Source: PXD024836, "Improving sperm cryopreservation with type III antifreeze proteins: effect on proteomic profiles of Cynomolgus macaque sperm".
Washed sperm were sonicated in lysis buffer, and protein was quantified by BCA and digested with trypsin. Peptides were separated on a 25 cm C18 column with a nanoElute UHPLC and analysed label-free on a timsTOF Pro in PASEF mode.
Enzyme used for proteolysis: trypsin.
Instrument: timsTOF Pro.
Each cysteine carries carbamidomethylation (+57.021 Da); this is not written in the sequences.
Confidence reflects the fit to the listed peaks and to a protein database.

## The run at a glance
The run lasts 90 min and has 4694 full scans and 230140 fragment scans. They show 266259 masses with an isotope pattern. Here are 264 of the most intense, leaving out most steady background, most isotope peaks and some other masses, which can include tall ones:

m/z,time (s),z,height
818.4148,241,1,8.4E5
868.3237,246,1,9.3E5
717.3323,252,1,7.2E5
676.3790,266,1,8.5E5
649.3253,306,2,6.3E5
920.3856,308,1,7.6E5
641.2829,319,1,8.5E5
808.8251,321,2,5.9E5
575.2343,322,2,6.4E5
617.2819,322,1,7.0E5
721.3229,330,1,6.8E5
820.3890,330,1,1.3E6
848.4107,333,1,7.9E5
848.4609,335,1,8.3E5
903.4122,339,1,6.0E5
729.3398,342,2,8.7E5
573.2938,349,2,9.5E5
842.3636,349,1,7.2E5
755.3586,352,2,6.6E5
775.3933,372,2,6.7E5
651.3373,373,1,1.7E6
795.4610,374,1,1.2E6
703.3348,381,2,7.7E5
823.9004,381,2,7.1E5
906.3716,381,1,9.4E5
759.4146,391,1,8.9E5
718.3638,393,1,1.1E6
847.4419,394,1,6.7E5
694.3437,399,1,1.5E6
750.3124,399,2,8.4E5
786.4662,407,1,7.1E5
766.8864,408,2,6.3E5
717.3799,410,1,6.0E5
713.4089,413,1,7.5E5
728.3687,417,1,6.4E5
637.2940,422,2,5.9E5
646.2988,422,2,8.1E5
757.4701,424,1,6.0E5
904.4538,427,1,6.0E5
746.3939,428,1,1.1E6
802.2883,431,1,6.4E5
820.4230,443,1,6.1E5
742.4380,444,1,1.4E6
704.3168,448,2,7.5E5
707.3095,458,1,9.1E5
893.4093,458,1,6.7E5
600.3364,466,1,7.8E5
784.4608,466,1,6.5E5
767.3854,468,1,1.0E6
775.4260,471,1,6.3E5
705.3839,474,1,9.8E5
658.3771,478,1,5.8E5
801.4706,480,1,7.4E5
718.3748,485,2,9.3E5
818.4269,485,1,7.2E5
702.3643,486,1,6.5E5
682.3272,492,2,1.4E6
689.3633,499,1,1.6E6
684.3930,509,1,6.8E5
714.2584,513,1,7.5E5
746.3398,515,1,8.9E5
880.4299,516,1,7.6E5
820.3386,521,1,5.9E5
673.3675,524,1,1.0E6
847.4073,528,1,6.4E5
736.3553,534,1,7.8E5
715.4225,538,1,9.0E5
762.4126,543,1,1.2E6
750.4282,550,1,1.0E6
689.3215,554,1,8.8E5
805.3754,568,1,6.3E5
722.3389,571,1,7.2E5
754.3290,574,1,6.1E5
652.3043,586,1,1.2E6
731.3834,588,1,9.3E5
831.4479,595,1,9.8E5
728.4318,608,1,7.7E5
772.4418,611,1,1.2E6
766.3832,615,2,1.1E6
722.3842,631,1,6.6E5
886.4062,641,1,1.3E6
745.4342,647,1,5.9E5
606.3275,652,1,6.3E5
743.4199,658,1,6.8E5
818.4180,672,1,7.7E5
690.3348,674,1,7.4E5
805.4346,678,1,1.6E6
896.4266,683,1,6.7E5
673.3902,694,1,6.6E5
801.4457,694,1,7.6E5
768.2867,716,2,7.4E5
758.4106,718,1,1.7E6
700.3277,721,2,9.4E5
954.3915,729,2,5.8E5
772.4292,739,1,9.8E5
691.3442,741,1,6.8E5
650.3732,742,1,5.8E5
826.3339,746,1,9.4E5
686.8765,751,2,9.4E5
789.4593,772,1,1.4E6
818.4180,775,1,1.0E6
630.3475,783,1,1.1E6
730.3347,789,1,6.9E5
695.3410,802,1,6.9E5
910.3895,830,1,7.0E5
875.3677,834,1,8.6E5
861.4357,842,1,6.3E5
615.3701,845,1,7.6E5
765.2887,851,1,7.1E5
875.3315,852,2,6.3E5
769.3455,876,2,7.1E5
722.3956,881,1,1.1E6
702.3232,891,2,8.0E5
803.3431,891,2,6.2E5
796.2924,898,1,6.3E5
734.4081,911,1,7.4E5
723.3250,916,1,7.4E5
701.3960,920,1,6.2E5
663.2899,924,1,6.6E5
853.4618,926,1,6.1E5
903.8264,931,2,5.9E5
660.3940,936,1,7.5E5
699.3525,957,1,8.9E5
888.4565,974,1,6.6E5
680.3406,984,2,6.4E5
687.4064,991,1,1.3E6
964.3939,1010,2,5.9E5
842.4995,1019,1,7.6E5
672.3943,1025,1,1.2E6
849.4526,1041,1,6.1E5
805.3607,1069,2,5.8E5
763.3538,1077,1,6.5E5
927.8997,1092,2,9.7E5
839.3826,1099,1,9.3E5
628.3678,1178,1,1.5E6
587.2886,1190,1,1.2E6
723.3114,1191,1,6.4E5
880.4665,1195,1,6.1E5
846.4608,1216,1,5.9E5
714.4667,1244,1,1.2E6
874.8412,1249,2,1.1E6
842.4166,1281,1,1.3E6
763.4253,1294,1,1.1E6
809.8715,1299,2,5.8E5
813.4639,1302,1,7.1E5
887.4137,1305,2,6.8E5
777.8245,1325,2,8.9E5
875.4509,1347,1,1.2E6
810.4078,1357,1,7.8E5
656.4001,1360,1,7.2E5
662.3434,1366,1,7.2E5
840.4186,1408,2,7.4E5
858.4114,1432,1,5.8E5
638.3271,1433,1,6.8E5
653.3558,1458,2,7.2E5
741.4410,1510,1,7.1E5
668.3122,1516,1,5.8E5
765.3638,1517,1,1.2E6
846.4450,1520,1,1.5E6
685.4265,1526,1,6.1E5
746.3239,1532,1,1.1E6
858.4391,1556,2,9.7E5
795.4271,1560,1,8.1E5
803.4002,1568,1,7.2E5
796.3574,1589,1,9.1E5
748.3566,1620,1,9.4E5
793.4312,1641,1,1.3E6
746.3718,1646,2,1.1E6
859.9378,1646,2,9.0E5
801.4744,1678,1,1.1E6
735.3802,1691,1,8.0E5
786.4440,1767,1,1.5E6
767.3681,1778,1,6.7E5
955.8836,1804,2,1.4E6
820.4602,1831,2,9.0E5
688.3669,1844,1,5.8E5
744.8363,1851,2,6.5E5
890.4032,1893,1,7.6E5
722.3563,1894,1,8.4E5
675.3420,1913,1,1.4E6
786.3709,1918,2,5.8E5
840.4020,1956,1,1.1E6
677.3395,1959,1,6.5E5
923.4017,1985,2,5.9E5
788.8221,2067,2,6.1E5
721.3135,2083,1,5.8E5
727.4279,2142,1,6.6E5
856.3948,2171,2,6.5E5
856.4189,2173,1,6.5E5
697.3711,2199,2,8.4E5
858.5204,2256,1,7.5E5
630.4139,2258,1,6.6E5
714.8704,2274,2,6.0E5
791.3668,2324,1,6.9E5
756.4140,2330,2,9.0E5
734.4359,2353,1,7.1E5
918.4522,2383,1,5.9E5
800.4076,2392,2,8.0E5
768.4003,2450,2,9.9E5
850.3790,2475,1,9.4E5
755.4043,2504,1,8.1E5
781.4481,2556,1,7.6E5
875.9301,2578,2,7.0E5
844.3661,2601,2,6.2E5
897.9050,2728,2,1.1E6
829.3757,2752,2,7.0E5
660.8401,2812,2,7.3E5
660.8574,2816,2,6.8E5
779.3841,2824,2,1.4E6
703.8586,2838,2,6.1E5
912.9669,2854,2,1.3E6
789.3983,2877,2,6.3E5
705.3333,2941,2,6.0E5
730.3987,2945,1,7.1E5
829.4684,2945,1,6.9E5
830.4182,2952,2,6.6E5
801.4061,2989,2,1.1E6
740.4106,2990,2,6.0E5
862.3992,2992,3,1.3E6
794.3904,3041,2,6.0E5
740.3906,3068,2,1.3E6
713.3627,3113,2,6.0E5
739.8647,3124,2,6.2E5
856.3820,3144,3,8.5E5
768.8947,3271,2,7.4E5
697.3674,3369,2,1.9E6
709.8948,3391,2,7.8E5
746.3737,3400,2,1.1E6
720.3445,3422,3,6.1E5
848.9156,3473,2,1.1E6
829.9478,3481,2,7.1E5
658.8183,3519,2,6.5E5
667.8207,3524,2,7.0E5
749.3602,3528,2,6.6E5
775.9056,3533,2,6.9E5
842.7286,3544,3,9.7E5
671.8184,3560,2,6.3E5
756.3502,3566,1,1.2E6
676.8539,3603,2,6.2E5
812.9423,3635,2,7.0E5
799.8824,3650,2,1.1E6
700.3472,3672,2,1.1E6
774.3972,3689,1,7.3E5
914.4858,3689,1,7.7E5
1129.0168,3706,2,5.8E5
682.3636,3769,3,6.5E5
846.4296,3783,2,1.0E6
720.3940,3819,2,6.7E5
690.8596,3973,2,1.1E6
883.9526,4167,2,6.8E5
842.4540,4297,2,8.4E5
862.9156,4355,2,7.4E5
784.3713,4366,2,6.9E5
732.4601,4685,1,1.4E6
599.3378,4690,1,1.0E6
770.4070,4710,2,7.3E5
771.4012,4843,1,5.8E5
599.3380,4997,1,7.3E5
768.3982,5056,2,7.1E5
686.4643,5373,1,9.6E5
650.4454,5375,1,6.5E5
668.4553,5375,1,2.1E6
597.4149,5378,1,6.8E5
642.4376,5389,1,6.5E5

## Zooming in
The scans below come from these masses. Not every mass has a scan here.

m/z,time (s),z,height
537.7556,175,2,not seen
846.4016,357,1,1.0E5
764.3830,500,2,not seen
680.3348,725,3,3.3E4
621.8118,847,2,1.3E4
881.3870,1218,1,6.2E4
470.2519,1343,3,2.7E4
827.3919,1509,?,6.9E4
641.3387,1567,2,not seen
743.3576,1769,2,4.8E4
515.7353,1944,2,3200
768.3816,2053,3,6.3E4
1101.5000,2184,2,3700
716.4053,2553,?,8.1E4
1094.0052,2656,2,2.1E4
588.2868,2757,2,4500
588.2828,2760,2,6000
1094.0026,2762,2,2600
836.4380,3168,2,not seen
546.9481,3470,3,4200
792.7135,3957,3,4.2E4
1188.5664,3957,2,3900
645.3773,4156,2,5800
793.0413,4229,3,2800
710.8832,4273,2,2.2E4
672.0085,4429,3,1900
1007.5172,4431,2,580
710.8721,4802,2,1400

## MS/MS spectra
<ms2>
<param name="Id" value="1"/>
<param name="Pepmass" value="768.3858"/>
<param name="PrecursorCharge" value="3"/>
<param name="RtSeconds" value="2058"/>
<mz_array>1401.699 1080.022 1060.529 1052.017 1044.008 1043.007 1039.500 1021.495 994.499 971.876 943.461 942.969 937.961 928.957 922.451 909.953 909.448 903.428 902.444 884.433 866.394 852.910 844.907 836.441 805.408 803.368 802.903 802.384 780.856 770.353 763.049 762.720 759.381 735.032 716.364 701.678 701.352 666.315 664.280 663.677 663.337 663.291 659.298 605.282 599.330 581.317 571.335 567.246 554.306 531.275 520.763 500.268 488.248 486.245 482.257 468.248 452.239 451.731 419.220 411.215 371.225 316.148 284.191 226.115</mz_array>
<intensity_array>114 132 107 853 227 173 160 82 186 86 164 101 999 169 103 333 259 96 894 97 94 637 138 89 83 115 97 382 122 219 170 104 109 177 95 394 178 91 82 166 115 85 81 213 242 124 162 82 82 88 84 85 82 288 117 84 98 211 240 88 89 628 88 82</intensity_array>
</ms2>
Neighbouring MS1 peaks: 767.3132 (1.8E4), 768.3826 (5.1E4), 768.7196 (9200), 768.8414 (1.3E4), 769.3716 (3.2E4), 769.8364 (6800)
Interpretation: TVDLGLTGN(deam)HGVVHPSLADSANK 98%
Ion assignments: y4 = 419.220 | y6 +AD = 605.282 | y8 +SL = 805.408 | y9 +P = 902.444 | y9²⁺ = 451.731 | y10 +H = 1039.500 | y14²⁺ = 716.364 | y16²⁺ +GN(deam) = 802.384 | y17²⁺ +T = 852.910 | y18²⁺ +L = 909.448 | y19²⁺ +G = 937.961 | y20²⁺ +L = 994.499 | y20³⁺ = 663.337 | y21²⁺ +D = 1052.017 | y21³⁺ = 701.678 | b3 +TVD = 316.148 | b5 +LG = 486.245 | b6 +L = 599.330 | b14 = 1401.699 | b14²⁺ = 701.352 | b19²⁺ = 942.969 | y9-H2O = 884.433 | y10-H2O = 1021.495 | y19-H2O²⁺ = 928.957 | y21-H2O²⁺ = 1043.007 | b4-H2O = 411.215 | b5-H2O = 468.248 | b6-H2O = 581.317 | a6 = 571.335 | parent-NH3³⁺ = 762.720 | internal LGL = 284.191 | y20³⁺ iso1 = 663.677 | parent-NH3³⁺ iso1 = 763.049 | y18²⁺ iso1 = 909.953

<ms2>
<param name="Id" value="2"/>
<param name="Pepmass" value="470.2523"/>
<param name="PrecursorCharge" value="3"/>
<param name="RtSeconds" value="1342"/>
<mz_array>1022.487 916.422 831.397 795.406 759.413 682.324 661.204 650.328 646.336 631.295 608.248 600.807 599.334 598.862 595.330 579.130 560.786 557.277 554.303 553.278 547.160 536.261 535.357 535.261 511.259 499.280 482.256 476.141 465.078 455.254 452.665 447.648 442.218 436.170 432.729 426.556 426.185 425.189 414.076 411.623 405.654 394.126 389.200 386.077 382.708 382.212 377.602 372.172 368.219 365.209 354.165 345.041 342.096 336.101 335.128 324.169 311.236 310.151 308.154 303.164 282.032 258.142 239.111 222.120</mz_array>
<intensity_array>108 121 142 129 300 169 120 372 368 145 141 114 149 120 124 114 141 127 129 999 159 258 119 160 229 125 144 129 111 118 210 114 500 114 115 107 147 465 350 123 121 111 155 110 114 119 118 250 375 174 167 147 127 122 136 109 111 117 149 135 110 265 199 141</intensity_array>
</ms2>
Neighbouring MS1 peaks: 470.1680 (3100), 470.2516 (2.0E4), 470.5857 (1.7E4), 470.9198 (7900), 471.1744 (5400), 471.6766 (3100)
Interpretation: none found

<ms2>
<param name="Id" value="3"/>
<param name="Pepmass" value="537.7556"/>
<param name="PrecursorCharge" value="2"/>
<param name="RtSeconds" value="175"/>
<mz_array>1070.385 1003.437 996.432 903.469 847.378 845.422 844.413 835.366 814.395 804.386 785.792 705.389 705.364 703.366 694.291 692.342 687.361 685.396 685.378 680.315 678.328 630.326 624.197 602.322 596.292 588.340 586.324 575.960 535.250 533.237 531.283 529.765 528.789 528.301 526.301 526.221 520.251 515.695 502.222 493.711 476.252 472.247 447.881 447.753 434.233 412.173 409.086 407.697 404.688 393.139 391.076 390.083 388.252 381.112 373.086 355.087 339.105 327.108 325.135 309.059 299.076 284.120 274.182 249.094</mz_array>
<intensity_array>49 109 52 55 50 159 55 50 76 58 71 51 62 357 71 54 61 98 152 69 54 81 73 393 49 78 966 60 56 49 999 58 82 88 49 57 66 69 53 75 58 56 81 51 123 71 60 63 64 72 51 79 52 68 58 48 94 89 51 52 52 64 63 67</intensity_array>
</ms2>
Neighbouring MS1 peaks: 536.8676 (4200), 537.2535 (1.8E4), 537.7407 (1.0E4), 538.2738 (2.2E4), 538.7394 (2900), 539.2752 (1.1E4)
Interpretation: EGGQTAPASTR 85%; else something else 15%
Ion assignments: y4 = 434.233 | y5 +P = 531.283 | y6 +A = 602.322 | y7 +T = 703.366 | y8-NH3 = 814.395 | b6-H2O = 526.221

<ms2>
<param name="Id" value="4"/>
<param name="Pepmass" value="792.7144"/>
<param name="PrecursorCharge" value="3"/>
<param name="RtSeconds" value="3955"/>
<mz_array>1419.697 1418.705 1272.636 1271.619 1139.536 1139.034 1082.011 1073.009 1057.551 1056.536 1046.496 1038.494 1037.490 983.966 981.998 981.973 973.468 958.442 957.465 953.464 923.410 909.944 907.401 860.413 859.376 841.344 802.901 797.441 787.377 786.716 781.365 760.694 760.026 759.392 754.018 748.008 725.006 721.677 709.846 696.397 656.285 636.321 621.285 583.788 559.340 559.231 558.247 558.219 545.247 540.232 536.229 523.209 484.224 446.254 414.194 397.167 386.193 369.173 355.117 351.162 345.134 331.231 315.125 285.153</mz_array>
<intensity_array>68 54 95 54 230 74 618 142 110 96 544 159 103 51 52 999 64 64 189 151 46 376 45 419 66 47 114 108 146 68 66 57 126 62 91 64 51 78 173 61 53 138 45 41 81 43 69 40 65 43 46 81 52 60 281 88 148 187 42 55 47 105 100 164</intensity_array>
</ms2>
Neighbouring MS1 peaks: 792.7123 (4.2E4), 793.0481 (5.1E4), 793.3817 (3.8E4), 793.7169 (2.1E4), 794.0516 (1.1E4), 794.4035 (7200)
Interpretation: VNAEGSVDSVFSQVCTHLDALK 99%
Ion assignments: y3 +ALK = 331.231 | y4 +D = 446.254 | y5 +L = 559.340 | y6 +H = 696.397 | y7 +T = 797.441 | y8 +C = 957.465 | y9 +V = 1056.536 | y11 +SQ = 1271.619 | y11²⁺ = 636.321 | y12 +F = 1418.705 | y12²⁺ = 709.846 | y13²⁺ +V = 759.392 | y14²⁺ +S = 802.901 | y15²⁺ +D = 860.413 | y16²⁺ +V = 909.944 | y17²⁺ +S = 953.464 | y18²⁺ +G = 981.973 | y19²⁺ +E = 1046.496 | y20²⁺ +A = 1082.011 | y20³⁺ = 721.677 | y21²⁺ +N = 1139.034 | b3 +VNA = 285.153 | b4 +E = 414.194 | b6 +GS = 558.247 | b9 +VDS = 859.376 | b10 +V = 958.442 | y10-H2O²⁺ = 583.788 | y18-NH3²⁺ = 973.468 | y19-H2O²⁺ = 1037.490 | y20-H2O²⁺ = 1073.009 | b4-NH3 = 397.167 | b6-H2O = 540.232 | parent-H2O³⁺ = 786.716 | internal NAE = 315.125 | internal AEGS = 345.134 | y12 iso1 = 1419.697

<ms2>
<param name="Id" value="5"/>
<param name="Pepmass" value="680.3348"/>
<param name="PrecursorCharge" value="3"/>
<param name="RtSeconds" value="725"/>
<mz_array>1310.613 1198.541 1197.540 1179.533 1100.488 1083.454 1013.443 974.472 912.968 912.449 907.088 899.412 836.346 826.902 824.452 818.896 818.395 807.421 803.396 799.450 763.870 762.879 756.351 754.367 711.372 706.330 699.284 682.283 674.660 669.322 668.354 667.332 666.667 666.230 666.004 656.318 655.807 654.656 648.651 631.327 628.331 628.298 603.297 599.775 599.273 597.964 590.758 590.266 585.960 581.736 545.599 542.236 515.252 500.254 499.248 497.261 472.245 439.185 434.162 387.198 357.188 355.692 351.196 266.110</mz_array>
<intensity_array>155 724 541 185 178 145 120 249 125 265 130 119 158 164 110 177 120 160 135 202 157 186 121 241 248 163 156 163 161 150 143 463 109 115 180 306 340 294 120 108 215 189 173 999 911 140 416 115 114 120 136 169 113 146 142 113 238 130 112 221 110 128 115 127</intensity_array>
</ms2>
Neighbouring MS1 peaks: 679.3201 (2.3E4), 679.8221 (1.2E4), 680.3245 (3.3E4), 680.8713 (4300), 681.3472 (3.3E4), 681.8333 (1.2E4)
Interpretation: SQK(carb)QITIPSQEQEHSQK 90%
Ion assignments: y4 = 499.248 | y5 +E = 628.298 | y6 +Q = 756.351 | y8 +QE = 1013.443 | y9 +S = 1100.488 | y10 +P = 1197.540 | y10²⁺ = 599.273 | y11 +I = 1310.613 | y11²⁺ = 655.807 | y12²⁺ +T = 706.330 | y13²⁺ +I = 762.879 | y14²⁺ +Q = 826.902 | y15²⁺ +K(carb) = 912.449 | b3 +SQK(carb) = 387.198 | b4 +Q = 515.252 | b5 +I = 628.331 | y9-NH3 = 1083.454 | y9-NH3²⁺ = 542.236 | y10-H2O = 1179.533 | y10-H2O²⁺ = 590.266 | y10-NH3²⁺ = 590.758 | y13-NH3²⁺ = 754.367 | y14-NH3²⁺ = 818.395 | b6-H2O = 711.372 | b7-H2O = 824.452 | parent-NH3³⁺ = 674.660 | internal PSQEQE = 699.284 | y10²⁺ iso1 = 599.775 | y14-NH3²⁺ iso1 = 818.896 | y10 iso1 = 1198.541

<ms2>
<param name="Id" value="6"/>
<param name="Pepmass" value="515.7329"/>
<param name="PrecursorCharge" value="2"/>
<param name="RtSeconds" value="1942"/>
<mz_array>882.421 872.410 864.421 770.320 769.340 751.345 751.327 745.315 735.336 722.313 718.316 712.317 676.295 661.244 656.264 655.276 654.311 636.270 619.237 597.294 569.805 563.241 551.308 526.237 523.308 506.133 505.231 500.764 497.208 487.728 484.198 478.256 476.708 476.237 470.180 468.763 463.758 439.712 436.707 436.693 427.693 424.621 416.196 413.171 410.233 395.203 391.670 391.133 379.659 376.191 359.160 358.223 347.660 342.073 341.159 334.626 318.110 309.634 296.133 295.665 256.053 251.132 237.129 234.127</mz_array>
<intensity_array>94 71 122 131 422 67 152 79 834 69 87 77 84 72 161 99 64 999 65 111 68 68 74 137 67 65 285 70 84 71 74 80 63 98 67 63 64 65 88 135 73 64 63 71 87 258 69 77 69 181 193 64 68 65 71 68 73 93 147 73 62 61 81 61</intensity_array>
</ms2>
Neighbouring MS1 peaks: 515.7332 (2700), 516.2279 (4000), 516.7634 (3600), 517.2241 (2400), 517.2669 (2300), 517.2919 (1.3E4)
Interpretation: GTHVMEGSGR 99%
Ion assignments: y4 = 376.191 | y5 +E = 505.231 | y6 +M = 636.270 | y7 +V = 735.336 | y8 +H = 872.410 | y8²⁺ = 436.707 | b3 +GTH = 296.133 | b4 +V = 395.203 | b5 +M = 526.237 | b6 +E = 655.276 | b7 +G = 712.317 | y4-NH3 = 359.160 | y6-NH3 = 619.237 | y6-H2O²⁺ = 309.634 | y7-NH3 = 718.316 | y8-H2O²⁺ = 427.693 | internal MEG = 318.110

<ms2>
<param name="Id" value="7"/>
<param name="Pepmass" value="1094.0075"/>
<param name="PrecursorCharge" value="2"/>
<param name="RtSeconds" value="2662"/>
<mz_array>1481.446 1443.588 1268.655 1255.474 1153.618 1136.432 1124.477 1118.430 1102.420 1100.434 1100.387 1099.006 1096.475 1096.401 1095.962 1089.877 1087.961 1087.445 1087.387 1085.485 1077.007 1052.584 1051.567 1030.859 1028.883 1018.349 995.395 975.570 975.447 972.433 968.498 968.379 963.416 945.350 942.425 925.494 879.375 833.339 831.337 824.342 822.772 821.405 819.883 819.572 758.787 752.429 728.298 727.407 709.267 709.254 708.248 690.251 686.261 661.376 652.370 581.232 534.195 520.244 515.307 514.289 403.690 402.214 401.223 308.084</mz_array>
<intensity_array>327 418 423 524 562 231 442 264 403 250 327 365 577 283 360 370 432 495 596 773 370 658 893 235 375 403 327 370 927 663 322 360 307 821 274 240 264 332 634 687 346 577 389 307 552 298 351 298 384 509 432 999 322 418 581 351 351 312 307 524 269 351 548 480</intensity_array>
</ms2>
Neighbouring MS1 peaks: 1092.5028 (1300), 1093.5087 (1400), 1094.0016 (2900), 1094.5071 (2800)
Interpretation: ELSSMCPNDTPQ(deam)VNVLPER 60%; else something else 40%
Ion assignments: y4 = 514.289 | y6 +NV = 727.407 | y9 +PQ(deam)V = 1052.584 | y10 +T = 1153.618 | y11 +D = 1268.655 | b6-H2O = 690.251 | b10-NH3 = 1118.430 | b13-NH3 = 1443.588 | parent-NH3²⁺ = 1085.485

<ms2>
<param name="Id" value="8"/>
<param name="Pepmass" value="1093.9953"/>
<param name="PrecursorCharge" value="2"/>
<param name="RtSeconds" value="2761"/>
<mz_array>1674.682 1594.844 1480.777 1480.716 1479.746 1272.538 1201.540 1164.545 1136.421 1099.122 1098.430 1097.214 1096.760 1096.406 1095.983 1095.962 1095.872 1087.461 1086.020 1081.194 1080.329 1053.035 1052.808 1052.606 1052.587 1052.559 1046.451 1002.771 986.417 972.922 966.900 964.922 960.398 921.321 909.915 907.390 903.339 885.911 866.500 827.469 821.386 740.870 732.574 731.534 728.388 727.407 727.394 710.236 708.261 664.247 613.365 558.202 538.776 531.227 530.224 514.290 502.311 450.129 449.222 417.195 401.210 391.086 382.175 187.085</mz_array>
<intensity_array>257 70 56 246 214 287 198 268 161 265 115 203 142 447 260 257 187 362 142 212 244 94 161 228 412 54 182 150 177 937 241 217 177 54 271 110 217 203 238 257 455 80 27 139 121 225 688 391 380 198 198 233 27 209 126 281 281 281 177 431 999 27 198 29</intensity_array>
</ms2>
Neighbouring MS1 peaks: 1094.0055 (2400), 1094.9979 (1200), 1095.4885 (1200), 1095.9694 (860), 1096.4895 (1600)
Interpretation: ELSSMCPNDTPQVN(deam)VLPER 80%; else something else 20%
Ion assignments: y3 +PER = 401.210 | y4 +L = 514.290 | y5 +V = 613.365 | y6 +N(deam) = 728.388 | y7 +V = 827.469 | y9 +PQ = 1052.587 | y13 = 1479.746 | y15²⁺ +MC = 885.911 | b4 = 417.195 | b6 +MC = 708.261 | b5-H2O = 530.224

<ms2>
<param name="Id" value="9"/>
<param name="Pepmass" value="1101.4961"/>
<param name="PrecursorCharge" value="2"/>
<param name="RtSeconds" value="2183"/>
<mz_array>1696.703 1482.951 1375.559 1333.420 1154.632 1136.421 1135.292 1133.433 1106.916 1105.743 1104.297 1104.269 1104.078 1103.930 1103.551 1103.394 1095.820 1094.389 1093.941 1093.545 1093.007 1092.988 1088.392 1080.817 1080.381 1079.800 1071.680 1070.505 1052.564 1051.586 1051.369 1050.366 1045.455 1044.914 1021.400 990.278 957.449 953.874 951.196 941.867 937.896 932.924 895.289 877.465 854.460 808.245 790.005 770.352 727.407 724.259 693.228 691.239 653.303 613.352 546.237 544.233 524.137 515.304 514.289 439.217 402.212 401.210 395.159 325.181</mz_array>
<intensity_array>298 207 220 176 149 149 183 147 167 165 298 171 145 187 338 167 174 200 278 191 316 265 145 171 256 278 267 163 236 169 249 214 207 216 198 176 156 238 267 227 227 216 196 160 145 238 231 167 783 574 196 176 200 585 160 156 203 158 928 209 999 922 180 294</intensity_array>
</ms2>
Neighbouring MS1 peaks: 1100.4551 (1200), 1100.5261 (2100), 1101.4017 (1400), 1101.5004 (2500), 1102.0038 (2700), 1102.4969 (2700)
Interpretation: ELSSM(ox)CPNDTPQVNVLPER 90%
Ion assignments: y3 +PER = 401.210 | y4 +L = 514.289 | y5 +V = 613.352 | y6 +N = 727.407 | y9 +PQV = 1051.586 | b6 = 724.259 | b9 +PND = 1050.366 | b10-H2O = 1133.433 | parent-NH3²⁺ = 1093.007 | b9 iso1 = 1051.369

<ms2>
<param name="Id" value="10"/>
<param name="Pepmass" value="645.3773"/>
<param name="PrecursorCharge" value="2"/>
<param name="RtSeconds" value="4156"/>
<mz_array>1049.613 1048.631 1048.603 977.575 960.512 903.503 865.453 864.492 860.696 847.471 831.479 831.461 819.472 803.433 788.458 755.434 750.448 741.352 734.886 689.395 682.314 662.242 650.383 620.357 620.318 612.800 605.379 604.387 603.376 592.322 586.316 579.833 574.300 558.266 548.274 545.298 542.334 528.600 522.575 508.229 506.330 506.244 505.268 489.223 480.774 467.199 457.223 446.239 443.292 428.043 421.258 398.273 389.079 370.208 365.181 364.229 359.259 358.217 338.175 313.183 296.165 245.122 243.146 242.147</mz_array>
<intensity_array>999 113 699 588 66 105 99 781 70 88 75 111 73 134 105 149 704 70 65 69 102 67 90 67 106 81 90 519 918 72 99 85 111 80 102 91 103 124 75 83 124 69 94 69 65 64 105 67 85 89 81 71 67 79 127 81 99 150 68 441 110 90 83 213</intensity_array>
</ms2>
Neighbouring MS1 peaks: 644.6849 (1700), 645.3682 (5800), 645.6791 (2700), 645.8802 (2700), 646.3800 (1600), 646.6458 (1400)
Interpretation: LQAINFPFLVK 99%
Ion assignments: y3 +LVK = 359.259 | y4 +F = 506.330 | y5 +P = 603.376 | y6 +F = 750.448 | y7 +N = 864.492 | y8 +I = 977.575 | y9 +A = 1048.603 | b2 +LQ = 242.147 | b3 +A = 313.183 | y7-NH3 = 847.471 | y8-NH3²⁺ = 480.774 | internal AINF = 446.239

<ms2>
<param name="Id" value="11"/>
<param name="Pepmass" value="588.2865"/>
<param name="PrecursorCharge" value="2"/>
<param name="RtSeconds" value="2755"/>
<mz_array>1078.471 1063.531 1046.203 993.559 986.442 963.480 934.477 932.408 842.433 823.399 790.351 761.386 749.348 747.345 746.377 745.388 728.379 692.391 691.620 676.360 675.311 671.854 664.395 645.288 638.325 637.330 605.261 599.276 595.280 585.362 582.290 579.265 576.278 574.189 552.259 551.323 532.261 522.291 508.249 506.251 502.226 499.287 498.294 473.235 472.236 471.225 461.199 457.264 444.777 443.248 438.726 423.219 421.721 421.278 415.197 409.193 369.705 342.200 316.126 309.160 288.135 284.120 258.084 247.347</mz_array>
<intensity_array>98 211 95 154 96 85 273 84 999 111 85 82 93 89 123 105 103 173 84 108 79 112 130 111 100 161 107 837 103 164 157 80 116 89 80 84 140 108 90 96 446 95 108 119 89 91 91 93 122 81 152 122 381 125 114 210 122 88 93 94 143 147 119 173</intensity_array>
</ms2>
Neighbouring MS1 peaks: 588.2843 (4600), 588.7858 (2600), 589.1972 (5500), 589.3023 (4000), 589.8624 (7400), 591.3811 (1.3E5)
Interpretation: ADFPCLLDPK 70%; else something else 30%
Ion assignments: y5 = 585.362 | y6 +C = 745.388 | y7 +P = 842.433 | y7²⁺ = 421.721 | b8 = 932.408 | b3-H2O = 316.126

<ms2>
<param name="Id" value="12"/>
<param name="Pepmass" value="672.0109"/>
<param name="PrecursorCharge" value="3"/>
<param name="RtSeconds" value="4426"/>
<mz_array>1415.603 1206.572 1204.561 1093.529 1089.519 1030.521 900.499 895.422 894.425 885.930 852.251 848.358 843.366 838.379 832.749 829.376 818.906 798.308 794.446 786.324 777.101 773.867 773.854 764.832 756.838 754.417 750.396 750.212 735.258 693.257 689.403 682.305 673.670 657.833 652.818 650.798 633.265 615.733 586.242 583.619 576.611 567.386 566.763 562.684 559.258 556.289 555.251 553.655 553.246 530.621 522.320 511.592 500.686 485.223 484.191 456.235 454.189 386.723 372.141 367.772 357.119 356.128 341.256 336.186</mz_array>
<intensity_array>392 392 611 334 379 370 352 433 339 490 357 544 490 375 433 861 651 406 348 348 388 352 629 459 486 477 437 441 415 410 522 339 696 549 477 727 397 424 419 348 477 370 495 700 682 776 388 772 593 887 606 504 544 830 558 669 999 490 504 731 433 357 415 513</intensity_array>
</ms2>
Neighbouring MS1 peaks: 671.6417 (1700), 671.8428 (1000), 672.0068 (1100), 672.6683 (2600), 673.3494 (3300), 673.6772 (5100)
Interpretation: LILQNEVDGMEHIFDIK 90%
Ion assignments: y6²⁺ = 386.723 | y9 +GME = 1089.519 | y10 +D = 1204.561 | y13²⁺ +NEV = 773.867 | y15²⁺ +LQ = 894.425 | y6-H2O = 754.417 | y14-NH3²⁺ = 829.376 | y15-NH3²⁺ = 885.930

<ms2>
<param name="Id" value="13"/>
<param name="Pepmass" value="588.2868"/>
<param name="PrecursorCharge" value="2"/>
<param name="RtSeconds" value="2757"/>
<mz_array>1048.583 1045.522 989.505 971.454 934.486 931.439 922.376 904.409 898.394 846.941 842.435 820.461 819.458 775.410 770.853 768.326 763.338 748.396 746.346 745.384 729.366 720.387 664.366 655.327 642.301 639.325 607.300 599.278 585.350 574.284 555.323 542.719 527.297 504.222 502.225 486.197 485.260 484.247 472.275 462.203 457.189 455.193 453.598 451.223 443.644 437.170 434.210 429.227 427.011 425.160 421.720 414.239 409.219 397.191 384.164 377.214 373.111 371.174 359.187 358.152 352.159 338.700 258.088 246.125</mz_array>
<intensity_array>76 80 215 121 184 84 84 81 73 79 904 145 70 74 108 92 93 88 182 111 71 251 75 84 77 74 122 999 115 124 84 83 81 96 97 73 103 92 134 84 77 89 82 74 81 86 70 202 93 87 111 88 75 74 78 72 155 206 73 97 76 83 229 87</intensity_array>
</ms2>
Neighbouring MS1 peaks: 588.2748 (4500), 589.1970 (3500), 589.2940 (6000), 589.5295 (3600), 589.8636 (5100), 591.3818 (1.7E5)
Interpretation: ADFPCLLDPK 99%
Ion assignments: y3 +DPK = 359.187 | y4 +L = 472.275 | y5 +L = 585.350 | y6 +C = 745.384 | y7 +P = 842.435 | y7²⁺ = 421.720 | y8 +F = 989.505 | internal PCL = 371.174 | internal CLLD = 502.225 | internal PCLLD = 599.278

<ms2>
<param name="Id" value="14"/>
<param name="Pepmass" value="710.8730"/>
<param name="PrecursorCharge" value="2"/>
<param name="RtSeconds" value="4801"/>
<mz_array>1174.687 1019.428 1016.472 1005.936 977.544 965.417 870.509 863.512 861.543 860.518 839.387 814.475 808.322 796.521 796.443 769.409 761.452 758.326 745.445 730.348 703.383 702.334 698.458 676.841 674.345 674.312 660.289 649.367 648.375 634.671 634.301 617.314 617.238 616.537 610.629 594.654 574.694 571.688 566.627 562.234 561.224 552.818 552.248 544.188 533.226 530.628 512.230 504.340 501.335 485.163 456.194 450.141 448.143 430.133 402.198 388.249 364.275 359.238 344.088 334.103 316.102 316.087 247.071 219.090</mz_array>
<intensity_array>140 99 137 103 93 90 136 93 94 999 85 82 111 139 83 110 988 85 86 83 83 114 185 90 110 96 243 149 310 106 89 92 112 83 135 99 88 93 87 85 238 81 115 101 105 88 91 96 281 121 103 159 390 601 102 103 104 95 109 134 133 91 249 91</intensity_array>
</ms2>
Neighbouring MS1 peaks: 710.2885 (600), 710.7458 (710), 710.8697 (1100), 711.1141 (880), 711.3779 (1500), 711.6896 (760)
Interpretation: DMSNIVLM(ox)LIQK 99%
Ion assignments: y3 +IQK = 388.249 | y4 +L = 501.335 | y5 +M(ox) = 648.375 | y6 +L = 761.452 | y7 +V = 860.518 | y10 +SNI = 1174.687 | b2 +DM = 247.071 | b3 +S = 334.103 | b4 +N = 448.143 | b5 +I = 561.224 | b6 +V = 660.289 | y7-CH4SO = 796.521 | b3-H2O = 316.087 | b4-H2O = 430.133 | b9-NH3 = 1016.472

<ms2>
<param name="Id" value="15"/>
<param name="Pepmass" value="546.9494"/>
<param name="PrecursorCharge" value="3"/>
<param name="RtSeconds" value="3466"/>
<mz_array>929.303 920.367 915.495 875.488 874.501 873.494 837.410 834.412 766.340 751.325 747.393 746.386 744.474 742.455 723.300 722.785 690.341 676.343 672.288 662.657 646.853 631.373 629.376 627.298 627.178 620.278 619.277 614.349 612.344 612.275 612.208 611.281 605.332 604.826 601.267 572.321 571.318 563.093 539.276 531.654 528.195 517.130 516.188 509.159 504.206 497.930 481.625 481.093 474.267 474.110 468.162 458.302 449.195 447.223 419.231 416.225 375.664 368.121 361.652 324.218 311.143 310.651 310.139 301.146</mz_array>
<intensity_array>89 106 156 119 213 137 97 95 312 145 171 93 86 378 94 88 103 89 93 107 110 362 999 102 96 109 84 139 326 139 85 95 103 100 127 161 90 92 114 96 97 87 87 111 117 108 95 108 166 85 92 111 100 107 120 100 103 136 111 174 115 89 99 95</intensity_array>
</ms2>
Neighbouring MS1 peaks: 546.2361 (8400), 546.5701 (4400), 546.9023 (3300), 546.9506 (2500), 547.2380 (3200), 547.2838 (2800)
Interpretation: FPEGPTHMLPLLMR 90%
Ion assignments: y5 = 629.376 | y6 +L = 742.455 | y7 +M = 873.494 | y10²⁺ +PTH = 604.826 | y13²⁺ +PEG = 746.386 | b7 = 766.340 | b8²⁺ +M = 449.195 | y5-NH3 = 612.344 | b6-H2O = 611.281 | internal PEGPTH = 619.277 | y10²⁺ iso1 = 605.332

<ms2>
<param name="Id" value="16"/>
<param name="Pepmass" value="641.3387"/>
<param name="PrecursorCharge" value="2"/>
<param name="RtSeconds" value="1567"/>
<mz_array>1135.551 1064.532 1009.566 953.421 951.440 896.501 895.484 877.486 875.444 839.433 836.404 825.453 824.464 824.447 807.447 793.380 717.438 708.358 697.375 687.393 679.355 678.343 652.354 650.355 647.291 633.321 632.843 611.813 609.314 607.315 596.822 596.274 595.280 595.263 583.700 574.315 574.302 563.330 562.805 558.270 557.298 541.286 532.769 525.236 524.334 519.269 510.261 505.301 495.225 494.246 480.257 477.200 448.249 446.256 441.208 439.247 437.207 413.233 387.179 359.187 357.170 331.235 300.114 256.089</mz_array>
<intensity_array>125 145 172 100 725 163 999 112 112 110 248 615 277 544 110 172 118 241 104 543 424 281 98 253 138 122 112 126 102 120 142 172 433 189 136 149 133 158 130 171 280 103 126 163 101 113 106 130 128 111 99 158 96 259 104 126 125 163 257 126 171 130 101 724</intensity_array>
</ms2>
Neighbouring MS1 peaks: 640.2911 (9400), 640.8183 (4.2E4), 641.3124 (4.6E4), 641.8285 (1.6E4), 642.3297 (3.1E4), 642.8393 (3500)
Interpretation: ASDLAHLQDLAK 99%
Ion assignments: y3 +LAK = 331.235 | y4 +D = 446.256 | y5 +Q = 574.315 | y6 +L = 687.393 | y7 +H = 824.464 | y8 +A = 895.484 | y8²⁺ = 448.249 | b4 = 387.179 | b6 +AH = 595.280 | b7 +L = 708.358 | b8 +Q = 836.404 | b9 +D = 951.440 | b10 +L = 1064.532 | b10²⁺ = 532.769 | b11 +A = 1135.551 | y5-NH3 = 557.298 | y7-NH3 = 807.447 | y8-H2O = 877.486 | y8-H2O²⁺ = 439.247 | y11-H2O²⁺ = 596.822 | b3-H2O = 256.089 | a4 = 359.187

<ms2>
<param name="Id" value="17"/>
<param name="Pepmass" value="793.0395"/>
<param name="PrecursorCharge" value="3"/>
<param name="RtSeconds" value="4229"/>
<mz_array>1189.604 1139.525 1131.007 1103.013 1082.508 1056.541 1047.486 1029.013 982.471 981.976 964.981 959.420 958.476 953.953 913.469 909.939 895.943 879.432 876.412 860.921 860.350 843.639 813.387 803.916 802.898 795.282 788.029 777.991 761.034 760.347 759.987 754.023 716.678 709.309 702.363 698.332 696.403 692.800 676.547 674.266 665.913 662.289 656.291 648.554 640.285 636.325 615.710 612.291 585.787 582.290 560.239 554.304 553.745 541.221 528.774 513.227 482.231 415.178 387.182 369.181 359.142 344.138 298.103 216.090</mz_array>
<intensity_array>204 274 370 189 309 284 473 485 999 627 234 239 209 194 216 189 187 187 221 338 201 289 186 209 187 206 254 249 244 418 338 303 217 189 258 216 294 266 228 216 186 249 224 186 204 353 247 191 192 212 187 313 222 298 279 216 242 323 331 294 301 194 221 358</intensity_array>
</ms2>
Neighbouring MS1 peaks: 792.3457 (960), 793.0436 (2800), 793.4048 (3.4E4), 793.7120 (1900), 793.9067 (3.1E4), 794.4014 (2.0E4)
Against scan 4, this peptide measures about 0.98 Da heavier. Shared peaks include that scan's y6, y9, y11²⁺, y14²⁺, y16²⁺ and y18²⁺. Moved by the same mass, divided by the ion's charge: that scan's b4 to 415.178, b9 to 860.350, b10 to 959.420, y21²⁺ to 1139.525.
Interpretation: VN(deam)AEGSVDSVFSQVCTHLDALK 75%; else something else 25%
Ion assignments: y6 = 696.403 | y9 +VCT = 1056.541 | y9²⁺ = 528.774 | y11²⁺ +SQ = 636.325 | y14²⁺ +SVF = 802.898 | y16²⁺ +VD = 909.939 | y18²⁺ +GS = 981.976 | y21²⁺ +N(deam)AE = 1139.525 | b4 = 415.178 | b9 = 860.350 | b10 +V = 959.420 | y21-NH3²⁺ = 1131.007 | b6-H2O = 541.221 | b7-H2O = 640.285 | a4 = 387.182 | y18²⁺ iso1 = 982.471

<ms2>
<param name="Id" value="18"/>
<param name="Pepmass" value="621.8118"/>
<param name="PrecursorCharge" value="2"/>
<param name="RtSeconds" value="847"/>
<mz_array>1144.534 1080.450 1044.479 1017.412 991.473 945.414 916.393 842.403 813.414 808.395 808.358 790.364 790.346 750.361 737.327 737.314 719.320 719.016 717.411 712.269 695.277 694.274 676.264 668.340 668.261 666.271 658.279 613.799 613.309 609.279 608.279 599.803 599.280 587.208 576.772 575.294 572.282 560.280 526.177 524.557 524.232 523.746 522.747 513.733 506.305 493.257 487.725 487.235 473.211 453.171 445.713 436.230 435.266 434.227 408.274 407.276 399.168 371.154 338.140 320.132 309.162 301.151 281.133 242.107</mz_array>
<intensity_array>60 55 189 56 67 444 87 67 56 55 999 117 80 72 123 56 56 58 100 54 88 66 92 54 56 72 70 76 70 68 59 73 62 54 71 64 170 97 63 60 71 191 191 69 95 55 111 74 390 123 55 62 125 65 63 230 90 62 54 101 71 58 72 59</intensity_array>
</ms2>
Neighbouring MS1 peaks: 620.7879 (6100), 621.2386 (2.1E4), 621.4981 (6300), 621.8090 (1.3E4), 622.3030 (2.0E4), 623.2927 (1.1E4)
Interpretation: VVVHAEDGTTSK 99%
Ion assignments: y4 = 436.230 | y5 +G = 493.257 | y6 +D = 608.279 | y7 +E = 737.327 | y8 +A = 808.358 | y9 +H = 945.414 | y9²⁺ = 473.211 | y10 +V = 1044.479 | y10²⁺ = 522.747 | y11²⁺ +V = 572.282 | b4 = 435.266 | b5 +A = 506.305 | b7 +ED = 750.361 | y7-H2O = 719.320 | y8-H2O = 790.364 | y10-H2O²⁺ = 513.733 | b9-H2O²⁺ = 445.713 | b10-H2O = 991.473 | parent-NH3²⁺ = 613.309 | internal HAE-H2O = 320.132 | internal HAE = 338.140 | internal HAED = 453.171

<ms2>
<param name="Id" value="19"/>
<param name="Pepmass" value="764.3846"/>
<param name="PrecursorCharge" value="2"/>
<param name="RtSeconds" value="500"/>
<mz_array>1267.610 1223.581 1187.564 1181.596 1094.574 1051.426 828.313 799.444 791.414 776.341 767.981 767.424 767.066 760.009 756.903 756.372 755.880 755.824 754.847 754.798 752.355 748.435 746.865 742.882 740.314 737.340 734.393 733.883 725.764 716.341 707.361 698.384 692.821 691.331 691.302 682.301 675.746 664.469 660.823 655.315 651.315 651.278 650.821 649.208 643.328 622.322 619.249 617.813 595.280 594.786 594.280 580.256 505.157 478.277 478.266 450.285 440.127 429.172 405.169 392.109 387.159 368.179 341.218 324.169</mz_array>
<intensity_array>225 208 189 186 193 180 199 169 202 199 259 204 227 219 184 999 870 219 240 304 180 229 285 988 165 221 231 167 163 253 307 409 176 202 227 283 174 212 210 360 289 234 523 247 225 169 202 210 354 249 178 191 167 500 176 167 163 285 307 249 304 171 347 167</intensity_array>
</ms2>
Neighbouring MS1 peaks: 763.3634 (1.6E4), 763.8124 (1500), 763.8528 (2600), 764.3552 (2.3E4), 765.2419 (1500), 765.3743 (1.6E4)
Interpretation: NIIHGSDSVK(carb)SAEK 75%; else NIIHGSDSVKSAEK(carb) 10%; else something else 15%
Localization is not certain.
Ion assignments (first sequence): y7 = 791.414 | y11 = 1187.564 | y11²⁺ = 594.280 | y12²⁺ +I = 650.821 | y13²⁺ +I = 707.361 | b3 +NII = 341.218 | b4 +H = 478.277 | b6 +GS = 622.322 | b7 +D = 737.340 | b10 +SVK(carb) = 1094.574 | b11 +S = 1181.596 | b13²⁺ +AE = 691.331 | b12-H2O²⁺ = 617.813 | parent-NH3²⁺ = 755.880 | y11²⁺ iso1 = 594.786

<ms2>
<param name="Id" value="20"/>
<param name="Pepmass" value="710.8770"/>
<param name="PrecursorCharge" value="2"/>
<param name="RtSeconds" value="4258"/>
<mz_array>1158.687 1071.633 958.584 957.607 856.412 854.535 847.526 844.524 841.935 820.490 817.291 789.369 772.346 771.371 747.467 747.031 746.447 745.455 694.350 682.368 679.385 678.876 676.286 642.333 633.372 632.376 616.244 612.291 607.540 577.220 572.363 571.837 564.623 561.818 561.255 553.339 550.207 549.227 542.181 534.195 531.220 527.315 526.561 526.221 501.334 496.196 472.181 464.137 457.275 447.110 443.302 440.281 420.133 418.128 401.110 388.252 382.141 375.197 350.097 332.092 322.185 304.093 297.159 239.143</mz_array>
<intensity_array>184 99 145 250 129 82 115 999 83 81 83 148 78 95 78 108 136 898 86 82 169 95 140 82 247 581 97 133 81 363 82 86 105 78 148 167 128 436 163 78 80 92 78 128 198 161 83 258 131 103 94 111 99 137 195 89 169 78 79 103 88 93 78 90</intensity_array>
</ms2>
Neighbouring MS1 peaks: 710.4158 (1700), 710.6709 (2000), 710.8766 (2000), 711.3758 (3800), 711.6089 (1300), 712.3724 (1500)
Interpretation: DM(ox)SNIVLMLIQK 99%
Ion assignments: y3 +IQK = 388.252 | y4 +L = 501.334 | y5 +M = 632.376 | y6 +L = 745.455 | y7 +V = 844.524 | y8 +I = 957.607 | y9 +N = 1071.633 | y10 +S = 1158.687 | b3 +DM(ox)S = 350.097 | b4 +N = 464.137 | b5 +I = 577.220 | b6 +V = 676.286 | b7 +L = 789.369 | b3-H2O = 332.092 | b4-NH3 = 447.110 | b6-CH4SO = 612.291 | b7-H2O = 771.371 | b7-NH3 = 772.346 | b8-CH4SO = 856.412 | a5 = 549.227 | parent-CH4SO²⁺ = 678.876 | internal NIVL = 440.281

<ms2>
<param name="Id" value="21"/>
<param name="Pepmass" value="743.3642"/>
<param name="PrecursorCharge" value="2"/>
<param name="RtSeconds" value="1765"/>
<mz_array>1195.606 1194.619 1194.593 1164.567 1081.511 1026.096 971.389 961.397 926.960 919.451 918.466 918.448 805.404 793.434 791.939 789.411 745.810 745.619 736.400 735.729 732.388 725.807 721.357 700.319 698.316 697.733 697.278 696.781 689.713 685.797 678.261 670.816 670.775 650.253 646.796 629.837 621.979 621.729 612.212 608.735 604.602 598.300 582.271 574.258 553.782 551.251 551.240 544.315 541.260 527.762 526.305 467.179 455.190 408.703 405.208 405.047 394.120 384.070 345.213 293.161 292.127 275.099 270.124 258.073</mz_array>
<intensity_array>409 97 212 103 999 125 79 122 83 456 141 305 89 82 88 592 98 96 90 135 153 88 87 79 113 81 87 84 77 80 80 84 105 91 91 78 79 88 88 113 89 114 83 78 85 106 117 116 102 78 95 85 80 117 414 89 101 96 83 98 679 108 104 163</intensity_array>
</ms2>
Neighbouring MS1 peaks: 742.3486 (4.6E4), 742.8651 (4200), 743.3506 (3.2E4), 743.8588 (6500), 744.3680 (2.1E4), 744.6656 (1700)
Interpretation: YQIYEGTSQIQR 99%
Ion assignments: y4 = 544.315 | y6 +TS = 732.388 | y7 +G = 789.411 | y8 +E = 918.466 | y9 +Y = 1081.511 | y9²⁺ = 541.260 | y10 +I = 1194.619 | b2 +YQ = 292.127 | b3 +I = 405.208 | y4-H2O = 526.305 | b2-NH3 = 275.099 | b4-NH3 = 551.251

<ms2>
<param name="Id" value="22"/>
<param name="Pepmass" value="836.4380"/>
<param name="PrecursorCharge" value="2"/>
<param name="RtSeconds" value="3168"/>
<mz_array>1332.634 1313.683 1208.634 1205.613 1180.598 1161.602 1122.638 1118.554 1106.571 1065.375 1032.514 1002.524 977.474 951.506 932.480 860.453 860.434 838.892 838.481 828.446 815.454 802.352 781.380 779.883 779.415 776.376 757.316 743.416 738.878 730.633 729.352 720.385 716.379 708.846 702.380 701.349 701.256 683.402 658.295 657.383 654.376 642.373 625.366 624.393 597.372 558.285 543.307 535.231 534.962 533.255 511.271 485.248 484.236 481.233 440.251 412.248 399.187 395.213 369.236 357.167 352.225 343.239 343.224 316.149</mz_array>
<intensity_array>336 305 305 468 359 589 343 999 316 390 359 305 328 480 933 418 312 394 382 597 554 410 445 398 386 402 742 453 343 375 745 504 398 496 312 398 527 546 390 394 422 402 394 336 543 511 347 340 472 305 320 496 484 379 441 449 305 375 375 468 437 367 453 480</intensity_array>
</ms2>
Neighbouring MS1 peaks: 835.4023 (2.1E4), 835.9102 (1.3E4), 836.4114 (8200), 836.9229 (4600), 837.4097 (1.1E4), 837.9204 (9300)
Interpretation: PVQSVISEVLSSPSSR 60%; else RLGCALASCRLAPAR 15%; else something else 25%
The evidence is split between these peptides.
Ion assignments (first sequence): y11 = 1161.602 | y15-NH3²⁺ = 779.415 | b12-H2O = 1208.634

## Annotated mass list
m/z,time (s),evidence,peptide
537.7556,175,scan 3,EGGQTAPASTR
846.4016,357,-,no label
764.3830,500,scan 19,NIIHGSDSVK(carb)SAEK (site uncertain)
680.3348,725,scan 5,SQK(carb)QITIPSQEQEHSQK
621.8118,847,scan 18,VVVHAEDGTTSK
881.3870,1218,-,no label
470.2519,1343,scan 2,no label
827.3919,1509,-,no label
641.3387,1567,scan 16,ASDLAHLQDLAK
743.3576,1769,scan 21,YQIYEGTSQIQR
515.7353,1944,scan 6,GTHVMEGSGR
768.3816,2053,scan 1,TVDLGLTGN(deam)HGVVHPSLADSANK
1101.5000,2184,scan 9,ELSSM(ox)CPNDTPQVNVLPER
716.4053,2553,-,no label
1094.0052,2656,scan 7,ELSSMCPNDTPQ(deam)VNVLPER (uncertain)
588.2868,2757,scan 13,ADFPCLLDPK
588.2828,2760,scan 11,ADFPCLLDPK (uncertain)
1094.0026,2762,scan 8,ELSSMCPNDTPQVN(deam)VLPER (uncertain)
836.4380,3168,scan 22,PVQSVISEVLSSPSSR (uncertain)
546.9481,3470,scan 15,FPEGPTHMLPLLMR
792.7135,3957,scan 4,VNAEGSVDSVFSQVCTHLDALK
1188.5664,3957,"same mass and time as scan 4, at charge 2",VNAEGSVDSVFSQVCTHLDALK
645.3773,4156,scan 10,LQAINFPFLVK
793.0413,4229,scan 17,VN(deam)AEGSVDSVFSQVCTHLDALK (uncertain)
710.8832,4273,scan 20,DM(ox)SNIVLMLIQK
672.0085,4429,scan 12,LILQNEVDGMEHIFDIK
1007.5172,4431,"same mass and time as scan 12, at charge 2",LILQNEVDGMEHIFDIK
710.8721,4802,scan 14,DMSNIVLM(ox)LIQK